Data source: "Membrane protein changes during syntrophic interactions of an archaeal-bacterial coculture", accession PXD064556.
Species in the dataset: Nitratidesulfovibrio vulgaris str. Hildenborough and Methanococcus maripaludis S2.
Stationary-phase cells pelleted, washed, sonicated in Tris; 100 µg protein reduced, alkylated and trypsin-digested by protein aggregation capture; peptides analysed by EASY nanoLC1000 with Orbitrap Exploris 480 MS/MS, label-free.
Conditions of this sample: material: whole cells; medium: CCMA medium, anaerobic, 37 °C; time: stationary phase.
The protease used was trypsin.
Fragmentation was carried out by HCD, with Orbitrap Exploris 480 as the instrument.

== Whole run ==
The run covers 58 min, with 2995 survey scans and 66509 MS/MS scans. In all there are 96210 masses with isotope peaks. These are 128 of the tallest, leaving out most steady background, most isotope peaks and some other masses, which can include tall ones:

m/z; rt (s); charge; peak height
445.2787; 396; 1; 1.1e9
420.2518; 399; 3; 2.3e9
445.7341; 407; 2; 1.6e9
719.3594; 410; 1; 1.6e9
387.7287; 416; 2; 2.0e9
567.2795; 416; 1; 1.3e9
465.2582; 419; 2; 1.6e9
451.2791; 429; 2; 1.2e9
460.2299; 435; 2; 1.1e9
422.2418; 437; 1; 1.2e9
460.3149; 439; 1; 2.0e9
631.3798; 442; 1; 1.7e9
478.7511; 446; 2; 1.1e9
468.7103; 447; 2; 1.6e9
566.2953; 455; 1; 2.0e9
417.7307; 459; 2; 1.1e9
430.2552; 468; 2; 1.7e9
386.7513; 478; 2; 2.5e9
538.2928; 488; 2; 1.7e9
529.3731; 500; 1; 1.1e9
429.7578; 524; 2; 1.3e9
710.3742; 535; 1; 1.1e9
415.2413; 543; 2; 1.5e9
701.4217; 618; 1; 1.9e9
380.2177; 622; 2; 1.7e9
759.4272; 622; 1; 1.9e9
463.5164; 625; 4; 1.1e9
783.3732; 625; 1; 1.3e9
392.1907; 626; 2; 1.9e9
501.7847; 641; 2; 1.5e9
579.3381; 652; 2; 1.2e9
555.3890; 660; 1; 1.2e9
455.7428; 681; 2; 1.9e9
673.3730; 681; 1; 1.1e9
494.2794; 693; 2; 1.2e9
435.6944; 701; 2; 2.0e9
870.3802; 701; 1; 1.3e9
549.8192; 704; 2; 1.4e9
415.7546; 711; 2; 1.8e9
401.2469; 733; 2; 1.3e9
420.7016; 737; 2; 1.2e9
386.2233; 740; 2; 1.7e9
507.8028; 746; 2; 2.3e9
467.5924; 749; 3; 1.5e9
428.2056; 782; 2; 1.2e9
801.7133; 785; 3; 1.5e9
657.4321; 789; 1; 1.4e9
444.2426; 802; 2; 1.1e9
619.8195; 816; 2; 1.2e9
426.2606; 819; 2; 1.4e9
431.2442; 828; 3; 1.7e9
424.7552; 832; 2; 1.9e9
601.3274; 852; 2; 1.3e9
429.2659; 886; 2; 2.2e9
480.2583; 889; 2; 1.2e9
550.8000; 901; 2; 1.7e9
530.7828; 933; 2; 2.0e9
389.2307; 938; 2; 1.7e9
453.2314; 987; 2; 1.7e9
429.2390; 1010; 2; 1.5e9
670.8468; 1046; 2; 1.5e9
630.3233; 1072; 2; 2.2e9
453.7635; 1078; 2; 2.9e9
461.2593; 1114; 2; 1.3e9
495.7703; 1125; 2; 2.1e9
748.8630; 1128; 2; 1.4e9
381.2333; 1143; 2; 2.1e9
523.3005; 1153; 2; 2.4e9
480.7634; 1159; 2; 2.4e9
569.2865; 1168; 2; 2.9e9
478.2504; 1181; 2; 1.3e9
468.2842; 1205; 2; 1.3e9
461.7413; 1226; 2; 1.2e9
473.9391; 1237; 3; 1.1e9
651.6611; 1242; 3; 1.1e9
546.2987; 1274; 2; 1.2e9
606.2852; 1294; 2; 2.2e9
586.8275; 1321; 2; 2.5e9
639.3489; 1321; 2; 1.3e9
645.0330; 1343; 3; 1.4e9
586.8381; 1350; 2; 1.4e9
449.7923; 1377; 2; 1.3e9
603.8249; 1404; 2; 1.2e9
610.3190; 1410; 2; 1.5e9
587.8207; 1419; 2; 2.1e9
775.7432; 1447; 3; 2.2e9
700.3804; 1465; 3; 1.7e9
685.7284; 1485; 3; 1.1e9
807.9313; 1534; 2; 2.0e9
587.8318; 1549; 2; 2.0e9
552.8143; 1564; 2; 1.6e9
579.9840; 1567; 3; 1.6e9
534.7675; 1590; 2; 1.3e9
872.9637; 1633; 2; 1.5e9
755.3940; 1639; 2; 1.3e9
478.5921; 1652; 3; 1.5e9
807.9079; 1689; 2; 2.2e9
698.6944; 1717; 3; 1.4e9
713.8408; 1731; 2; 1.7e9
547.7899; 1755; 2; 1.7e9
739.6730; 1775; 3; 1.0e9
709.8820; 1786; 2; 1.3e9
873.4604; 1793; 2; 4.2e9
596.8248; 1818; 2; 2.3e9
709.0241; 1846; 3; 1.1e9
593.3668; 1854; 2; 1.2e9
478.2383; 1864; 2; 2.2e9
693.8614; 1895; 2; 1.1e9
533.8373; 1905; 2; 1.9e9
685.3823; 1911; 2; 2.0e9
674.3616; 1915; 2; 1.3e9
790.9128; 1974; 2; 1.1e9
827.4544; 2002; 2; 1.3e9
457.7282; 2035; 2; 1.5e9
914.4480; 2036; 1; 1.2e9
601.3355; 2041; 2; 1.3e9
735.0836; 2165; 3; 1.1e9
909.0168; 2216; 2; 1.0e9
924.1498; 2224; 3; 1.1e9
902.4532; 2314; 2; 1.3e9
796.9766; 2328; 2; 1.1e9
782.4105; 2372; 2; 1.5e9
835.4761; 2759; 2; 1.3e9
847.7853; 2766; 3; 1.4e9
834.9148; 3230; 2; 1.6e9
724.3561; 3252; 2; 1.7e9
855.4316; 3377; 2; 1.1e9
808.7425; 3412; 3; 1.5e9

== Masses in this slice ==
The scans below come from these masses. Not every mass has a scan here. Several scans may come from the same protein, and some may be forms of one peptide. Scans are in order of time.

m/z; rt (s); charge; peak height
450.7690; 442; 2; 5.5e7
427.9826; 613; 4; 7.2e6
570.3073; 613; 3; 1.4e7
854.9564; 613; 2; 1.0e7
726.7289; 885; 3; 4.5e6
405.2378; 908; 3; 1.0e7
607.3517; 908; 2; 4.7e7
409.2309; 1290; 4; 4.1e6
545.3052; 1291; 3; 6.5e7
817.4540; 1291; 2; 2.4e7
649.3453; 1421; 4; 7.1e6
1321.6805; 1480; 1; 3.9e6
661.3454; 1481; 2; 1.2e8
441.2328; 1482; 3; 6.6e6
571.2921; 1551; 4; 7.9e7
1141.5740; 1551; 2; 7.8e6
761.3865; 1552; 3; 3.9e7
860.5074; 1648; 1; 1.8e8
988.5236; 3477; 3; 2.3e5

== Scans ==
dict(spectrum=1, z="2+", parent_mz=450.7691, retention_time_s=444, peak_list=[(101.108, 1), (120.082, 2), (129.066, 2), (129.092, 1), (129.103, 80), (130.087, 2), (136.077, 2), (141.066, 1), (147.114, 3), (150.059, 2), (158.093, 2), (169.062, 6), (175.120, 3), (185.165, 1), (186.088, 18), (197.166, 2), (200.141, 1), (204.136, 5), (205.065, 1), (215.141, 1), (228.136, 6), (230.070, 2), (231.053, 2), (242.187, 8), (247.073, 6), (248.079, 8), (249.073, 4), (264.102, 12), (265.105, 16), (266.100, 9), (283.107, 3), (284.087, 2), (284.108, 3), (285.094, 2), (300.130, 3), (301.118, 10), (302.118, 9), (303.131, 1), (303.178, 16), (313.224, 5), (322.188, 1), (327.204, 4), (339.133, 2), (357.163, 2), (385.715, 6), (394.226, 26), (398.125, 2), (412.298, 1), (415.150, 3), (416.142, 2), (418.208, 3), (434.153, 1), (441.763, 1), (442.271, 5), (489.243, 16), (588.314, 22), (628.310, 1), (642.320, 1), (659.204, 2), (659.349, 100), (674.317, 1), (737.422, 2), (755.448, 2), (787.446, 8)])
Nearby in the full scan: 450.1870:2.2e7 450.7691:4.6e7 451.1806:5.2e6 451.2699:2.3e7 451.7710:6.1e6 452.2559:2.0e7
What it could be:
#1 IKAVADGAR (0.99)
Source protein: Large ribosomal subunit protein uL18 (rplR, Q72CG4, Nitratidesulfovibrio vulgaris)
What each peak is: immonium K 101.11 | internal GA 129.07 | y1-NH3 158.09 | y1 175.12 | internal KA 200.14 | b2 242.19 | y3 303.18 | b3 313.22 | y8-NH3++ 385.72 | y8++ 394.23 | b4 412.30 | y4 418.21 | p-H2O++ 441.76 | y5 489.24 | y6 588.31 | y7-NH3 642.32 | y7 659.35 | y8 787.45

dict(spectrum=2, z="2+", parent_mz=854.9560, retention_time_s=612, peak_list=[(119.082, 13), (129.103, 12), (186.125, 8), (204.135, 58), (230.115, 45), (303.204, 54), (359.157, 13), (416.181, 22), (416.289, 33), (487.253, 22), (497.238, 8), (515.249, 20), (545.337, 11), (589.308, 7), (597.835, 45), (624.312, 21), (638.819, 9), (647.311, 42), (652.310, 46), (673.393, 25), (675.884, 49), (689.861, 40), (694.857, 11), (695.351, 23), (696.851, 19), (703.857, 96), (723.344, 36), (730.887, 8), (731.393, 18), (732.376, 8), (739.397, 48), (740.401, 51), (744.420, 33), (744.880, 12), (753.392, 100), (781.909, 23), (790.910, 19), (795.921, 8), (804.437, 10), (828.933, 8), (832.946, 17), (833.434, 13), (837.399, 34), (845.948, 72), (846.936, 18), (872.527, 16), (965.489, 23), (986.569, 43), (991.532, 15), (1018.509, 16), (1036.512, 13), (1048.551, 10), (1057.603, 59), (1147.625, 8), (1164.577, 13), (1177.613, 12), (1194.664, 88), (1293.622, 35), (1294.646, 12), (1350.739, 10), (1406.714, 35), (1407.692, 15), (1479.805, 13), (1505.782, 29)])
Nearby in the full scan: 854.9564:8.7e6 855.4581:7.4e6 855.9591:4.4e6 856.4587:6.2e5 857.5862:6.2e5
What it could be:
#1 TQEGVHANKAGAELVGK (0.99)
Source protein: Large ribosomal subunit protein uL18 (rplR, Q72CG4, Nitratidesulfovibrio vulgaris)
What each peak is: y1-H2O 129.10 | y2-H2O 186.13 | y2 204.14 | b2 230.12 | y3 303.20 | b3 359.16 | b4 416.18 | y4 416.29 | a5 487.25 | b5-H2O 497.24 | b5 515.25 | y5 545.34 | y12++ 597.84 | a6 624.31 | b13++ 647.31 | b6 652.31 | y7 673.39 | y14++ 675.88 | b14-H2O++ 694.86 | b14-NH3++ 695.35 | b14++ 703.86 | b7 723.34 | y15-H2O++ 731.39 | y15++ 740.40 | y8 744.42 | b15-NH3++ 744.88 | b15++ 753.39 | b16++ 781.91 | y16-NH3++ 795.92 | y16++ 804.44 | b8 837.40 | p-H2O++ 845.95 | y9 872.53 | b9 965.49 | y10 986.57 | b10-H2O 1018.51 | b10 1036.51 | y11 1057.60 | b12 1164.58 | y12 1194.66 | b13 1293.62 | y14 1350.74 | b14 1406.71 | y15 1479.81 | b15 1505.78

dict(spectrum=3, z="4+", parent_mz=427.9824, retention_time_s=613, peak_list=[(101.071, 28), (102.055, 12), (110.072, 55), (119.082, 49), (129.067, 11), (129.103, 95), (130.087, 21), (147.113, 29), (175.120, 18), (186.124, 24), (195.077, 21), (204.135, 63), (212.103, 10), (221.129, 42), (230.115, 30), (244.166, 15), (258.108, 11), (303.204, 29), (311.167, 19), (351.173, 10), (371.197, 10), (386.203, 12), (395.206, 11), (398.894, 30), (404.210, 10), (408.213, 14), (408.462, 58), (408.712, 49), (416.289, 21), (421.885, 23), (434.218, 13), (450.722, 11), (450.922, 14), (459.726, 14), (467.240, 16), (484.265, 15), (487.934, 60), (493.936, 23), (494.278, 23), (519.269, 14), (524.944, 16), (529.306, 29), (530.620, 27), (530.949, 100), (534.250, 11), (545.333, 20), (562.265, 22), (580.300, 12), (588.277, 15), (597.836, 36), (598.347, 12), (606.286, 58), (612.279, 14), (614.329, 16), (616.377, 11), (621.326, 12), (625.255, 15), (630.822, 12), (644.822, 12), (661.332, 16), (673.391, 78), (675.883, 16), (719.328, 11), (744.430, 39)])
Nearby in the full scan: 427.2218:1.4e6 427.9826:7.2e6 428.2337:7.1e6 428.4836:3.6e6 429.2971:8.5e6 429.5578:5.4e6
The same neutral mass as scan 2, in a different charge state and at about the same time. Recurring here: scan 2's y2, y3, y4, y5, y7, y8, y12++ and y14++.
What it could be:
#1 TQEGVHANKAGAELVGK (0.99)
Source protein: Large ribosomal subunit protein uL18 (rplR, Q72CG4, Nitratidesulfovibrio vulgaris)
What each peak is: immonium Q 101.07 | immonium E 102.06 | immonium H 110.07 | y1-H2O 129.10 | y1-NH3 130.09 | y1 147.11 | y2-H2O 186.12 | y2 204.14 | b2-H2O 212.10 | b2 230.12 | internal GAE 258.11 | y3 303.20 | internal GAEL 371.20 | y12+++ 398.89 | y4 416.29 | y14+++ 450.92 | y15+++ 493.94 | y11++ 529.31 | y5 545.33 | y12++ 597.84 | y7 673.39 | y14++ 675.88 | y8 744.43

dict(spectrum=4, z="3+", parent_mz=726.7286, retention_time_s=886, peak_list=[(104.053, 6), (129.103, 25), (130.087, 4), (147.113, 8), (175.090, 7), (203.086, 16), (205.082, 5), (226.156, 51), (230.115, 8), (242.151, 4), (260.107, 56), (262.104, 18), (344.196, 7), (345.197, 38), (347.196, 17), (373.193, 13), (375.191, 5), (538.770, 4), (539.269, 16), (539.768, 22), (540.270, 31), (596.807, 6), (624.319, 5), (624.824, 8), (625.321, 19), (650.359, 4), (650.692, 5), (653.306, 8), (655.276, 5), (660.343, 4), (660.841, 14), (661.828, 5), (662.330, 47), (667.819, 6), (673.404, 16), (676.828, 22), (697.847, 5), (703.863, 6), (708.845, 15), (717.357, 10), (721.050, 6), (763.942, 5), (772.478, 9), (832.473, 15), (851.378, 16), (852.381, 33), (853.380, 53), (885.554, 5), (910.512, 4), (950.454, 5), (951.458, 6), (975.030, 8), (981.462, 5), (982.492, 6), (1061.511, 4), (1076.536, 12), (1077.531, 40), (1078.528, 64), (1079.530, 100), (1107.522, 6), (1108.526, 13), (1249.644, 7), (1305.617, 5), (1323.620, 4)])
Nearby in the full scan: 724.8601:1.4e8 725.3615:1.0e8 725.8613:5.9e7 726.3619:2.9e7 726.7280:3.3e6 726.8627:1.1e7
Compared with scan 3, the neutral mass is about 469.26 Da heavier. Shared peaks include that scan's b2. Moved by the same mass, divided by the ion's charge: scan 3's y2 to 673.40 (y6 here), y3 to 772.48 (y7 here), y4 to 885.55 (y8 here), y11++ to 763.94 (y15++ here), y12++ to 832.47 (y16++ here).
What it could be:
#1 TQEGVHANKAGAELVGKEIAR (0.90)
Source protein: Large ribosomal subunit protein uL18 (rplR, Q72CG4, Nitratidesulfovibrio vulgaris)
What each peak is: b2 230.12 | b11-NH3++ 538.77 | y19+++ 650.36 | y19+++ M+1 650.69 | y6 673.40 | b14++ 703.86 | p-NH3+++ 721.05 | y15++ 763.94 | y7 772.48 | y16++ 832.47 | y8 885.55 | y18++ 910.51 | y19++ 975.03 | b11-NH3 1076.54

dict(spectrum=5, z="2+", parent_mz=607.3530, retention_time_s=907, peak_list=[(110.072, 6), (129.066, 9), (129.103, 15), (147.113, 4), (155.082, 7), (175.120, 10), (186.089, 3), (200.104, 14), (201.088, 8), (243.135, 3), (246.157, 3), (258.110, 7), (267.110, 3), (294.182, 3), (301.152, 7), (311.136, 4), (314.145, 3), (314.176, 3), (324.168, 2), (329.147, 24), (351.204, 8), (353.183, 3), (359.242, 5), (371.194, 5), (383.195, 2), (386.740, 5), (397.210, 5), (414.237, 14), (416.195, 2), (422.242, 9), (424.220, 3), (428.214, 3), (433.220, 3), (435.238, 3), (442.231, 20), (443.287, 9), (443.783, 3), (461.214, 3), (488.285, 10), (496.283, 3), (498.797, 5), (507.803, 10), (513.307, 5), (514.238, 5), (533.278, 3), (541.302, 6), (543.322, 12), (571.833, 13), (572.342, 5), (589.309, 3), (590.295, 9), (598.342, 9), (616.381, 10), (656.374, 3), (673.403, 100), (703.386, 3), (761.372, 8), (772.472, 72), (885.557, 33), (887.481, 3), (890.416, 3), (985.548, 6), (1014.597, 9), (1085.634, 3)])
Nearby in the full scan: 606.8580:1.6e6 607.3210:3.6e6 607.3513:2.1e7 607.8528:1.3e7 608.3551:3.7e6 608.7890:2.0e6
Compared with scan 4, this peptide measures about 964.47 Da lighter. Shared peaks include scan 4's y6, y7 and y8.
What it could be:
#1 AGAELVGKEIAR (0.99)
Source protein: Large ribosomal subunit protein uL18 (rplR, Q72CG4, Nitratidesulfovibrio vulgaris)
What each peak is: b2 129.07 | y1 175.12 | b3 200.10 | internal AE 201.09 | internal EL 243.14 | y2 246.16 | internal GAE 258.11 | a4 301.15 | b4-H2O 311.14 | b4 329.15 | y3 359.24 | internal GAEL 371.19 | y7++ 386.74 | a5 414.24 | b5-H2O 424.22 | b5 442.23 | y4 488.29 | y9-H2O++ 498.80 | y9++ 507.80 | a6 513.31 | b6 541.30 | y10++ 543.32 | y11++ 571.83 | p-H2O++ 598.34 | y5 616.38 | y6-NH3 656.37 | y6 673.40 | y7 772.47 | y8 885.56 | y9 1014.60 | y10 1085.63

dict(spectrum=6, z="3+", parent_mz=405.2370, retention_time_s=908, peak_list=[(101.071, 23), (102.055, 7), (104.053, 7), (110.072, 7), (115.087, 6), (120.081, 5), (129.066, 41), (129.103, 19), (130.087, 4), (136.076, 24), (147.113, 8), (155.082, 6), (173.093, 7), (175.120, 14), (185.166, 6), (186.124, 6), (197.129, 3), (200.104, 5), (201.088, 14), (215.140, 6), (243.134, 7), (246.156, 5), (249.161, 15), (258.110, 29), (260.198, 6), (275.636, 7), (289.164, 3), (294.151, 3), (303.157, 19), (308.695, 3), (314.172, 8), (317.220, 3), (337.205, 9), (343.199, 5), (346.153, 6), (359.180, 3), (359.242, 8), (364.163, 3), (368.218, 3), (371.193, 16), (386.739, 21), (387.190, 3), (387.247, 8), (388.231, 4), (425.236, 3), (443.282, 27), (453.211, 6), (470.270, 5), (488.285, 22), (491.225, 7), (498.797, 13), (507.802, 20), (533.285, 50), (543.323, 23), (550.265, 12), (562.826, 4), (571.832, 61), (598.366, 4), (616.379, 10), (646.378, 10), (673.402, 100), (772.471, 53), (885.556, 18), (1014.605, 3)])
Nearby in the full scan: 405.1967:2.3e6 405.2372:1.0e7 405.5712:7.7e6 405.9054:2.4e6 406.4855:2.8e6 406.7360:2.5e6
Same neutral mass as scan 5, at another charge and at about the same time. The peaks in common include that scan's y6, y7, y7++, y8, y9, y9++, y10++ and y11++.
What it could be:
#1 AGAELVGKEIAR (0.99)
Source protein: Large ribosomal subunit protein uL18 (rplR, Q72CG4, Nitratidesulfovibrio vulgaris)
What each peak is: a2 101.07 | immonium E 102.06 | b2 129.07 | internal AE-CO 173.09 | y1 175.12 | internal GK 186.12 | b3 200.10 | internal AE 201.09 | internal EL-CO 215.14 | internal EL 243.13 | y2 246.16 | internal GAE 258.11 | y5++ 308.70 | internal AEL 314.17 | y6++ 337.21 | y3 359.24 | internal GAEL 371.19 | y7++ 386.74 | y8++ 443.28 | y4-H2O 470.27 | y4 488.29 | y9-H2O++ 498.80 | y9++ 507.80 | y10++ 543.32 | y11-H2O++ 562.83 | y11++ 571.83 | y5-H2O 598.37 | y5 616.38 | y6 673.40 | y7 772.47 | y8 885.56 | y9 1014.61

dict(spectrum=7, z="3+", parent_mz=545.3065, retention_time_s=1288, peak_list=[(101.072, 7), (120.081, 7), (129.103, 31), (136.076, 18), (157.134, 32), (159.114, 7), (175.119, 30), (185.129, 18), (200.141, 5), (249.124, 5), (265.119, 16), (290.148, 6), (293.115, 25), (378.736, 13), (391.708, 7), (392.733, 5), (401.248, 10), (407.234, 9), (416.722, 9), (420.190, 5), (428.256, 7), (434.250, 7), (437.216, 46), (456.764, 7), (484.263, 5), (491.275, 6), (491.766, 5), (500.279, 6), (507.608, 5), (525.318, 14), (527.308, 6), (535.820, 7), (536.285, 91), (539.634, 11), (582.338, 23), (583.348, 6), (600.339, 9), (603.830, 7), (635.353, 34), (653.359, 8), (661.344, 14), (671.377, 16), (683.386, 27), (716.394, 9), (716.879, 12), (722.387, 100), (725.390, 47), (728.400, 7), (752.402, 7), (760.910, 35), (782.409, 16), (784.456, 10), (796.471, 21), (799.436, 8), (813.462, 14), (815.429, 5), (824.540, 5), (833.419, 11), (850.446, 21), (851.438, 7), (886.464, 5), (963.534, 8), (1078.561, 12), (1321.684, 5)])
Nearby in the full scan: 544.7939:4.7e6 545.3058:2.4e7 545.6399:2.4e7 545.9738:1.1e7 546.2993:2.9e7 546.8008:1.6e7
What it could be:
#1 LAKDKDIQSVVFDR (0.99)
Source protein: Large ribosomal subunit protein uL18 (rplR, Q72CG4, Nitratidesulfovibrio vulgaris)
What each peak is: immonium Q 101.07 | immonium F 120.08 | a2 157.13 | y1 175.12 | b2 185.13 | internal AK 200.14 | y2 290.15 | b7++ 392.73 | y7-H2O++ 416.72 | y3-NH3 420.19 | b4 428.26 | y3 437.22 | b8++ 456.76 | b9-H2O++ 491.28 | b9-NH3++ 491.77 | b9++ 500.28 | y13+++ 507.61 | y4 536.29 | p-NH3+++ 539.63 | y10++ 603.83 | y5 635.35 | b6-H2O 653.36 | y11++ 661.34 | b6 671.38 | y12-NH3++ 716.88 | y6 722.39 | y12++ 725.39 | y13-NH3++ 752.40 | y13++ 760.91 | b7 784.46 | y7-NH3 833.42 | y7 850.45 | y8 963.53 | y9 1078.56 | y11 1321.68
Apparently also in the isolation window: YELTGPPVGR (2+, m/z 544.79): b2 293.12 | y5 525.32 | y6 582.34 | y7 683.39 | y8 796.47

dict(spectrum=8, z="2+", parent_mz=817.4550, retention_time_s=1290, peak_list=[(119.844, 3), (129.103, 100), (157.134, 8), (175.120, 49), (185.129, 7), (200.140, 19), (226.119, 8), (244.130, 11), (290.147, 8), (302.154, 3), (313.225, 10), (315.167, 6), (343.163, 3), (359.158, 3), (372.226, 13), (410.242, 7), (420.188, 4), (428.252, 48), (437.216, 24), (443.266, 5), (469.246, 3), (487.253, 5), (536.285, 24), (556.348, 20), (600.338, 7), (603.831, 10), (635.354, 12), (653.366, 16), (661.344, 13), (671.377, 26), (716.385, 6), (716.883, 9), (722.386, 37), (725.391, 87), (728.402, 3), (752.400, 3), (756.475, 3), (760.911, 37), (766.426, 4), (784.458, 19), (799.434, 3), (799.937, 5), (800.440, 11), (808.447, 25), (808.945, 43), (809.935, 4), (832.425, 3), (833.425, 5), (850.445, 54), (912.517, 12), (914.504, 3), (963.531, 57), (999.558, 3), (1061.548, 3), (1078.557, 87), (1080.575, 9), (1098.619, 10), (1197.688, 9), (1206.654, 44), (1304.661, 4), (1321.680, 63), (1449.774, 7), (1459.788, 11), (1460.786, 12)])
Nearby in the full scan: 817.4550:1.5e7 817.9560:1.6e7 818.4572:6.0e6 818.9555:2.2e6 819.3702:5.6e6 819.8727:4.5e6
The same neutral mass as scan 7, in a different charge state and at about the same time. Shared peaks include that scan's y7, y8, y9, y10++, y11, y11++, y12++ and y13++.
What it could be:
#1 LAKDKDIQSVVFDR (0.99)
Source protein: Large ribosomal subunit protein uL18 (rplR, Q72CG4, Nitratidesulfovibrio vulgaris)
What each peak is: a2 157.13 | y1 175.12 | b2 185.13 | internal AK 200.14 | internal KD 244.13 | y2 290.15 | b3 313.23 | internal AKD 315.17 | internal DKD 359.16 | internal KDK 372.23 | b4-H2O 410.24 | y3-NH3 420.19 | b4 428.25 | y3 437.22 | internal AKDK 443.27 | internal KDKD 487.25 | y4 536.29 | b5 556.35 | y10++ 603.83 | y5 635.35 | b6-H2O 653.37 | y11++ 661.34 | b6 671.38 | y12-H2O++ 716.39 | y12-NH3++ 716.88 | y6 722.39 | y12++ 725.39 | y13-NH3++ 752.40 | y13++ 760.91 | b7 784.46 | p-H2O++ 808.45 | p-NH3++ 808.95 | y7-NH3 833.43 | y7 850.45 | b8 912.52 | y8 963.53 | b9 999.56 | y9 1078.56 | b10 1098.62 | b11 1197.69 | y10 1206.65 | y11-NH3 1304.66 | y11 1321.68 | y12 1449.77 | b13 1459.79 | b13 M+1 1460.79

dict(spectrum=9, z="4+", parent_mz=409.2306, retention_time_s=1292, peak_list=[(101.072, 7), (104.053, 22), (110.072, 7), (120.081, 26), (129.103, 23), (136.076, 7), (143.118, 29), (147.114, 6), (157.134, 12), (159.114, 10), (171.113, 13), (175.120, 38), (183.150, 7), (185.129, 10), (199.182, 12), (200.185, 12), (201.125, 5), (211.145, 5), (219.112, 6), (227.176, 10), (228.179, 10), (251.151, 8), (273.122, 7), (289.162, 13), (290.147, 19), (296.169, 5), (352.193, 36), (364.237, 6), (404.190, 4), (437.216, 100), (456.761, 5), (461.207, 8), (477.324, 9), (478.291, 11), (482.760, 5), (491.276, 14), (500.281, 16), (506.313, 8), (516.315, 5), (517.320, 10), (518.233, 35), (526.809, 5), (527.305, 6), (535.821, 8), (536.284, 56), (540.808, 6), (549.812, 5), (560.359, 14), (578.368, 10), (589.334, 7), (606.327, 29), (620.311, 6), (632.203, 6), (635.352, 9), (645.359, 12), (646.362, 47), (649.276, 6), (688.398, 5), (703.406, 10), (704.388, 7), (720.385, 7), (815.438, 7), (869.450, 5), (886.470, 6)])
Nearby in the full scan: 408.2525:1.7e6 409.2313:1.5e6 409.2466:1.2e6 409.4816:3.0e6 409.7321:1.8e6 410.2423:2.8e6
The same neutral mass as scan 8, in a different charge state and at about the same time. The peaks in common include that scan's b2, y1, y2, y3, y4 and y5.
What it could be:
#1 LAKDKDIQSVVFDR (0.99)
Source protein: Large ribosomal subunit protein uL18 (rplR, Q72CG4, Nitratidesulfovibrio vulgaris)
What each peak is: immonium Q 101.07 | immonium F 120.08 | a2 157.13 | y1 175.12 | b2 185.13 | y3++ 219.11 | y2-NH3 273.12 | y2 290.15 | y3 437.22 | b8++ 456.76 | b9-H2O++ 491.28 | b9++ 500.28 | y4 536.28 | b10-H2O++ 540.81 | b10++ 549.81 | y5 635.35
Apparently also in the isolation window: HLLLTMGGDGGR (3+, m/z 409.55): b2 251.15 | y3 289.16 | b3 364.24 | y4 404.19 | y6 518.23 | b5 578.37 | y7 649.28

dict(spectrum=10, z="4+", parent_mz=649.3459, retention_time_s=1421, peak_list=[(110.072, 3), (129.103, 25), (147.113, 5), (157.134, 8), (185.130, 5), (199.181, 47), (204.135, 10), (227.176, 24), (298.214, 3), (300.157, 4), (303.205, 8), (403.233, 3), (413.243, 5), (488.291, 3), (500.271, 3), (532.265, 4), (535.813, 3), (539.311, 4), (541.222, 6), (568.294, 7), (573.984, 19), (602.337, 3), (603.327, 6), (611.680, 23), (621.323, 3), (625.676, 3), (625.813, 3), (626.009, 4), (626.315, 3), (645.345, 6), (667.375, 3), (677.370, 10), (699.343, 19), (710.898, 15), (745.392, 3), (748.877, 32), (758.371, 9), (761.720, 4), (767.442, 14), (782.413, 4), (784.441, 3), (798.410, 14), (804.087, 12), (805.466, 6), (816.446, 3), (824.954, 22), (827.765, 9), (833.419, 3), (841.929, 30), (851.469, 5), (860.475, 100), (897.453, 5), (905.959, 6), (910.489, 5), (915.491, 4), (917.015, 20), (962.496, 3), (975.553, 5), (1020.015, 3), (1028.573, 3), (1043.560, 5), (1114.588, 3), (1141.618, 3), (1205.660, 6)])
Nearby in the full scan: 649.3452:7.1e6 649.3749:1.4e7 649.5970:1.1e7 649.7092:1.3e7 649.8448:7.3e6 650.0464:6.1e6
What it could be:
#1 LAKDKDIQSVVFDRNGYLYHGR (0.99)
Source protein: Large ribosomal subunit protein uL18 (rplR, Q72CG4, Nitratidesulfovibrio vulgaris)
What each peak is: immonium H 110.07 | a2 157.13 | b2 185.13 | y4 532.27 | y9++ 568.29 | y10++ 625.81 | y10++ M+1 626.32 | y5 645.35 | y11++ 699.34 | y12++ 748.88 | b7-NH3 767.44 | y13++ 798.41 | y20+++ 804.09 | y21+++ 827.77 | y14-NH3++ 833.42 | y14++ 841.93 | y15-NH3++ 897.45 | y15++ 905.96 | y16++ 962.50 | y17++ 1020.02
Apparently also in the isolation window: ILADLSKTEGIKGSMVVGK (3+, m/z 649.38): y1 147.11 | y2 204.14 | b2 227.18 | b3 298.21 | y3 303.21 | b4 413.24 | y7 677.37 | y8 805.47 | b10 1028.57 | y12 1205.66

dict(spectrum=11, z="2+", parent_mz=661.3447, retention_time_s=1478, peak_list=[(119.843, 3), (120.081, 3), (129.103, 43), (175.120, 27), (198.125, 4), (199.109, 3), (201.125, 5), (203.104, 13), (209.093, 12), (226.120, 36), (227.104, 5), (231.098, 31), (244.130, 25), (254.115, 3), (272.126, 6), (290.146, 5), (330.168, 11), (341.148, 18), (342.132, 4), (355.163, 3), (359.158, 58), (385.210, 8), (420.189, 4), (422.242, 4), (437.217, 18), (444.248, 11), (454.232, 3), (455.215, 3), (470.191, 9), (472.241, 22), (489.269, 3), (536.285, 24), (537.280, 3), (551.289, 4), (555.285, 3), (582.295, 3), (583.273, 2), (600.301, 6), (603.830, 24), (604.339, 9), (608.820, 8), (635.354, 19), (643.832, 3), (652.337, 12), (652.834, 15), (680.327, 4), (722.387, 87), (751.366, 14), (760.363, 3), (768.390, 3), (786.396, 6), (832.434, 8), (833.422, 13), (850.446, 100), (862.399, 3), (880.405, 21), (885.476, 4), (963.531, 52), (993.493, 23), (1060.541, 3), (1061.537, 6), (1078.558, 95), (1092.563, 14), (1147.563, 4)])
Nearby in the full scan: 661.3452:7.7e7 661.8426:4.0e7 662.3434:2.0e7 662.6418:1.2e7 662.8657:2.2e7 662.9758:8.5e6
Against scan 9, this peptide measures about 312.22 Da lighter. Shared peaks include that scan's y1, y2, y3, y4 and y5.
What it could be:
#1 DKDIQSVVFDR (0.99)
Source protein: Large ribosomal subunit protein uL18 (rplR, Q72CG4, Nitratidesulfovibrio vulgaris)
What each peak is: immonium F 120.08 | y1 175.12 | b2-H2O 226.12 | b2-NH3 227.10 | b2 244.13 | y2 290.15 | b3-H2O 341.15 | b3-NH3 342.13 | b3 359.16 | y3-NH3 420.19 | y3 437.22 | a4 444.25 | b4-H2O 454.23 | b4-NH3 455.22 | b4 472.24 | y4 536.29 | b5-H2O 582.30 | b5-NH3 583.27 | b5 600.30 | y10++ 603.83 | y5 635.35 | p-H2O++ 652.34 | p-NH3++ 652.83 | y6 722.39 | b7-H2O 768.39 | b7 786.40 | y7-H2O 832.43 | y7-NH3 833.42 | y7 850.45 | b8 885.48 | y8 963.53 | y9-H2O 1060.54 | y9-NH3 1061.54 | y9 1078.56 | b10 1147.56

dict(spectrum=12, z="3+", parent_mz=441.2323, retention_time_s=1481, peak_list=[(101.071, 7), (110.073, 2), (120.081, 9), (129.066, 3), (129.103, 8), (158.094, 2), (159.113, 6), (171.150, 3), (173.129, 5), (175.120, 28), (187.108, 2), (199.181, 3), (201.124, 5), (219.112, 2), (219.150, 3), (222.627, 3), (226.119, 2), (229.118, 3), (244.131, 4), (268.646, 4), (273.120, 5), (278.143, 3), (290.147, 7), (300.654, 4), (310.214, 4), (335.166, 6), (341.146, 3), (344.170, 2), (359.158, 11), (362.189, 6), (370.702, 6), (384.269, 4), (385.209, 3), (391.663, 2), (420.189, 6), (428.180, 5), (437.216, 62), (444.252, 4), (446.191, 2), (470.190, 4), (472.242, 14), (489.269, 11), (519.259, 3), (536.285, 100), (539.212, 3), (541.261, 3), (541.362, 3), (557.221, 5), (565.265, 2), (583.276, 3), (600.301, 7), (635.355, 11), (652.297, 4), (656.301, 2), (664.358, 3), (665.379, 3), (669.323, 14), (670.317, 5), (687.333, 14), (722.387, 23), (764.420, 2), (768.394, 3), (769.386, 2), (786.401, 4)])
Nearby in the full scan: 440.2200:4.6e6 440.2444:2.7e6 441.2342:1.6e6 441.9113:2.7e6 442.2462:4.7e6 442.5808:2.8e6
Same neutral mass as scan 11, at another charge and at about the same time. The peaks in common include scan 11's b5, b7, y1, y2, y3, y4, y5 and y6.
What it could be:
#1 DKDIQSVVFDR (0.99)
Source protein: Large ribosomal subunit protein uL18 (rplR, Q72CG4, Nitratidesulfovibrio vulgaris)
What each peak is: immonium Q 101.07 | immonium F 120.08 | y1-NH3 158.09 | internal SV-CO 159.11 | y1 175.12 | internal SV 187.11 | internal DI-CO 201.12 | y3++ 219.11 | b2-H2O 226.12 | internal DI 229.12 | b2 244.13 | y4++ 268.65 | y2-NH3 273.12 | y2 290.15 | b5++ 300.65 | b6-H2O++ 335.17 | b3-H2O 341.15 | b6++ 344.17 | b3 359.16 | y3-NH3 420.19 | y3 437.22 | b4 472.24 | y4-NH3 519.26 | y4 536.29 | b5-NH3 583.28 | b5 600.30 | y5 635.36 | b6-H2O 669.32 | b6 687.33 | y6 722.39 | b7-H2O 768.39 | b7 786.40

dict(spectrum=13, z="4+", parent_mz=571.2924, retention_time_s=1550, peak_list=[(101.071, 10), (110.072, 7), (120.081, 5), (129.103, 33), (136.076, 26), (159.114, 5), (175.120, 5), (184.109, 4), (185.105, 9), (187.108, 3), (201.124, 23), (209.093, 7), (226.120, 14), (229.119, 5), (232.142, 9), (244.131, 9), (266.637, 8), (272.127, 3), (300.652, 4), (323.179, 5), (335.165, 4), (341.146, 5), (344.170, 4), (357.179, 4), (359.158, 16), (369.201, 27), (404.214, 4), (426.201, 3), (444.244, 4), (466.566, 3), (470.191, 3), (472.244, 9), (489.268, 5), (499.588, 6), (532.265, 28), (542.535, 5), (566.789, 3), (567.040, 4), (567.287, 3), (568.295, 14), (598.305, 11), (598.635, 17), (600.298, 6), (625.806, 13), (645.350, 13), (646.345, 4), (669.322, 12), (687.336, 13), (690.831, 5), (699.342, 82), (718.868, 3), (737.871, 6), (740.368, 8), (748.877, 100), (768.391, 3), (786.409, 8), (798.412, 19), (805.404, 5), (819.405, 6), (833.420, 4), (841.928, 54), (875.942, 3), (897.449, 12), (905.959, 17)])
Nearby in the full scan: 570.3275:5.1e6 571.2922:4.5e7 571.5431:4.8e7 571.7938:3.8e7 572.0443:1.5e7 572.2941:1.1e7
Compared with scan 10, this peptide measures about 312.21 Da lighter. The peaks in common include that scan's y5, y9++, y10++, y11++, y12++, y13++, y14++ and y15++.
What it could be:
#1 DKDIQSVVFDRNGYLYHGR (0.99)
Source protein: Large ribosomal subunit protein uL18 (rplR, Q72CG4, Nitratidesulfovibrio vulgaris)
What each peak is: immonium Q 101.07 | immonium H 110.07 | immonium F 120.08 | immonium Y 136.08 | internal SV-CO 159.11 | y1 175.12 | y3++ 185.11 | internal SV 187.11 | internal DI-CO 201.12 | b2-H2O 226.12 | internal DI 229.12 | y2 232.14 | b2 244.13 | y4++ 266.64 | b5++ 300.65 | y5++ 323.18 | b6-H2O++ 335.17 | b3-H2O 341.15 | b6++ 344.17 | internal DIQ 357.18 | b3 359.16 | y3 369.20 | y11+++ 466.57 | b4 472.24 | y12+++ 499.59 | y4 532.27 | y18++++ 542.54 | p-H2O++++ 566.79 | p-NH3++++ 567.04 | p-NH3++++ M+1 567.29 | y9++ 568.30 | b5 600.30 | y10++ 625.81 | y5 645.35 | b6-H2O 669.32 | b6 687.34 | y11-NH3++ 690.83 | y11++ 699.34 | b13++ 737.87 | y12-NH3++ 740.37 | y12++ 748.88 | b7-H2O 768.39 | b7 786.41 | y13++ 798.41 | b14++ 819.41 | y14-NH3++ 833.42 | y14++ 841.93 | b15++ 875.94 | y15-NH3++ 897.45 | y15++ 905.96

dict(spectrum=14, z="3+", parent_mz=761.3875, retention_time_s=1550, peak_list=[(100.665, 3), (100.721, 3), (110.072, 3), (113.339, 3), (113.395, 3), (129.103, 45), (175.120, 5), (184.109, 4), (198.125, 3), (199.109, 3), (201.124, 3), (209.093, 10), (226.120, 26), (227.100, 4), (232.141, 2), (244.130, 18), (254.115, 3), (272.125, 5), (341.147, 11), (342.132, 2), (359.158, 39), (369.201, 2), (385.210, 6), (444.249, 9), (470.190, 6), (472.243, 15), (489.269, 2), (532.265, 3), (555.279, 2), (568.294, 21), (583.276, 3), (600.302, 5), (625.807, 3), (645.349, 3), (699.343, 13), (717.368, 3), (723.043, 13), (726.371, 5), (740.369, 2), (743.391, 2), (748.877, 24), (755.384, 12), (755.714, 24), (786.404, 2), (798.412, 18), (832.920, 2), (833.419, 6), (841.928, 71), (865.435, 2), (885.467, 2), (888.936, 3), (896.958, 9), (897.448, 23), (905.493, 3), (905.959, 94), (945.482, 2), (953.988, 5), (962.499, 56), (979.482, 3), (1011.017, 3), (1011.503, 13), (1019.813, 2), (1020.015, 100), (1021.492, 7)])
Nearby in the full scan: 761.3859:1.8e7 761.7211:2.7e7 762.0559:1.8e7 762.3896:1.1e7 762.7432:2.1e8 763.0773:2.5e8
Same neutral mass as scan 13, at another charge and at about the same time. Shared peaks include scan 13's y5, y9++, y10++, y11++, y12++, y13++, y14++ and y15++.
What it could be:
#1 DKDIQSVVFDRNGYLYHGR (0.99)
Source protein: Large ribosomal subunit protein uL18 (rplR, Q72CG4, Nitratidesulfovibrio vulgaris)
What each peak is: immonium H 110.07 | y1 175.12 | b2-H2O 226.12 | y2 232.14 | b2 244.13 | b3-H2O 341.15 | b3-NH3 342.13 | b3 359.16 | y3 369.20 | a4 444.25 | b4 472.24 | y4 532.27 | y9++ 568.29 | b5-NH3 583.28 | b5 600.30 | y10++ 625.81 | y5 645.35 | y11++ 699.34 | y18+++ 723.04 | y12-NH3++ 740.37 | y12++ 748.88 | p-H2O+++ 755.38 | p-NH3+++ 755.71 | b7 786.40 | y13++ 798.41 | y14-H2O++ 832.92 | y14-NH3++ 833.42 | y14++ 841.93 | y7 865.44 | b8 885.47 | y15-H2O++ 896.96 | y15-NH3++ 897.45 | y15++ 905.96 | y16-NH3++ 953.99 | y16++ 962.50 | y8 979.48 | y17-H2O++ 1011.02 | y17-NH3++ 1011.50 | y17++ 1020.02

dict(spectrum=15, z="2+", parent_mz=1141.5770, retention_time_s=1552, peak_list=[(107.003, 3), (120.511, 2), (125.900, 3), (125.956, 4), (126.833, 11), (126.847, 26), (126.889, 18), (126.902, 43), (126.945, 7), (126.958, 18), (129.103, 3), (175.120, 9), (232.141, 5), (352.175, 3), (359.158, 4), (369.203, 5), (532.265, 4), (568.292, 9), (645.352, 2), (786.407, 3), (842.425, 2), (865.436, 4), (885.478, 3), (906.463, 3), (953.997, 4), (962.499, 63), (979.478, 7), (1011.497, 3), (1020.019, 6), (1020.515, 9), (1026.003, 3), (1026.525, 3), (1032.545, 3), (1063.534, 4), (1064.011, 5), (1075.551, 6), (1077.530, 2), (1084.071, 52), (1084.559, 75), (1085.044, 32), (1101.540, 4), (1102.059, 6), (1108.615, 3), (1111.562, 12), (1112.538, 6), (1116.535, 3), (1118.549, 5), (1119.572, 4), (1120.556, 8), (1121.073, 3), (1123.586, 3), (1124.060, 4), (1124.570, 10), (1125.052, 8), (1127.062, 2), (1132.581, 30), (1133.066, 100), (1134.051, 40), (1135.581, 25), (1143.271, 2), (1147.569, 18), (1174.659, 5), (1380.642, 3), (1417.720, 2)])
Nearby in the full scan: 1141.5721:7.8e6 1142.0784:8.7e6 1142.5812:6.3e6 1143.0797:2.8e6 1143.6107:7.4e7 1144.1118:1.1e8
The same neutral mass as scan 13, in a different charge state and at about the same time. The peaks in common include scan 13's b3, b7, y1, y2, y3, y4, y5 and y9++.
What it could be:
#1 DKDIQSVVFDRNGYLYHGR (0.99)
Source protein: Large ribosomal subunit protein uL18 (rplR, Q72CG4, Nitratidesulfovibrio vulgaris)
What each peak is: y1 175.12 | y2 232.14 | y3-NH3 352.18 | b3 359.16 | y3 369.20 | y4 532.27 | y9++ 568.29 | y5 645.35 | b7 786.41 | y7 865.44 | b8 885.48 | y16-NH3++ 954.00 | y16++ 962.50 | y8 979.48 | y17-NH3++ 1011.50 | y17++ 1020.02 | y17++ M+1 1020.52 | b17++ 1026.00 | b9 1032.55 | y18-NH3++ 1075.55 | y18++ 1084.07 | y9-NH3 1118.55 | a10 1119.57 | p-H2O++ 1132.58 | p-NH3++ 1133.07 | y9 1135.58 | b10 1147.57 | y11-NH3 1380.64 | b12 1417.72

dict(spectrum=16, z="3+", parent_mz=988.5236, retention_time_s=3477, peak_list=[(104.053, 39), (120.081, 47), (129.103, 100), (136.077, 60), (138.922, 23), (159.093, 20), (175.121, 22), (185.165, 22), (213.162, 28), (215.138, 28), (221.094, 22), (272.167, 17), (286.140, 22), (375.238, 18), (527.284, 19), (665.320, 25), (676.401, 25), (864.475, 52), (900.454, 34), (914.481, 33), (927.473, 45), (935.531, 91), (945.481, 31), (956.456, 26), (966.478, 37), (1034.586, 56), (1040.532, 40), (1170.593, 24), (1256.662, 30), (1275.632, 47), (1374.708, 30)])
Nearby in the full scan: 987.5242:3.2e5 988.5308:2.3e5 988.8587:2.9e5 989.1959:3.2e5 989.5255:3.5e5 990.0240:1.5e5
What it could be:
#1 SNLHIYAQIVDDTTGSTLVATSTLSISR (0.90)
Source protein: Large ribosomal subunit protein uL18 (rplR, Q72CG4, Nitratidesulfovibrio vulgaris)
What each peak is: immonium Y 136.08 | y1 175.12 | y3 375.24 | y6 676.40 | y8 864.48 | b8 927.47 | y9 935.53 | y10 1034.59 | y24++ 1256.66

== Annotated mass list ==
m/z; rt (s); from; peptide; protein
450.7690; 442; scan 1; IKAVADGAR; rplR
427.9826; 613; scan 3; TQEGVHANKAGAELVGK; rplR
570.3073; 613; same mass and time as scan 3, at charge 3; TQEGVHANKAGAELVGK; rplR
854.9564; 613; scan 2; TQEGVHANKAGAELVGK; rplR
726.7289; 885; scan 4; TQEGVHANKAGAELVGKEIAR; rplR
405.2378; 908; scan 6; AGAELVGKEIAR; rplR
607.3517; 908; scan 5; AGAELVGKEIAR; rplR
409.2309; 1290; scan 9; LAKDKDIQSVVFDR; rplR
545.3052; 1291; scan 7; LAKDKDIQSVVFDR; rplR
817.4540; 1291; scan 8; LAKDKDIQSVVFDR; rplR
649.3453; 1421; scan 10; LAKDKDIQSVVFDRNGYLYHGR; rplR
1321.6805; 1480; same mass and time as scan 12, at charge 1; DKDIQSVVFDR; rplR
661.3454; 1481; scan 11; DKDIQSVVFDR; rplR
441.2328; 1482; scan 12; DKDIQSVVFDR; rplR
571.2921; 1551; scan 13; DKDIQSVVFDRNGYLYHGR; rplR
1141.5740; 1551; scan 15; DKDIQSVVFDRNGYLYHGR; rplR
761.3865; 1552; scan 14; DKDIQSVVFDRNGYLYHGR; rplR
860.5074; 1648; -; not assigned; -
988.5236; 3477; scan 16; SNLHIYAQIVDDTTGSTLVATSTLSISR; rplR

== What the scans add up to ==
- Scans 1, 2, 3, 4, 5, 6, 7, 8, 9, 10, 11, 12, 13, 14, 15 and 16: 9 peptides of Large ribosomal subunit protein uL18 (rplR, Q72CG4, Nitratidesulfovibrio vulgaris). These scans cover residues 34-113 of its 119 residues.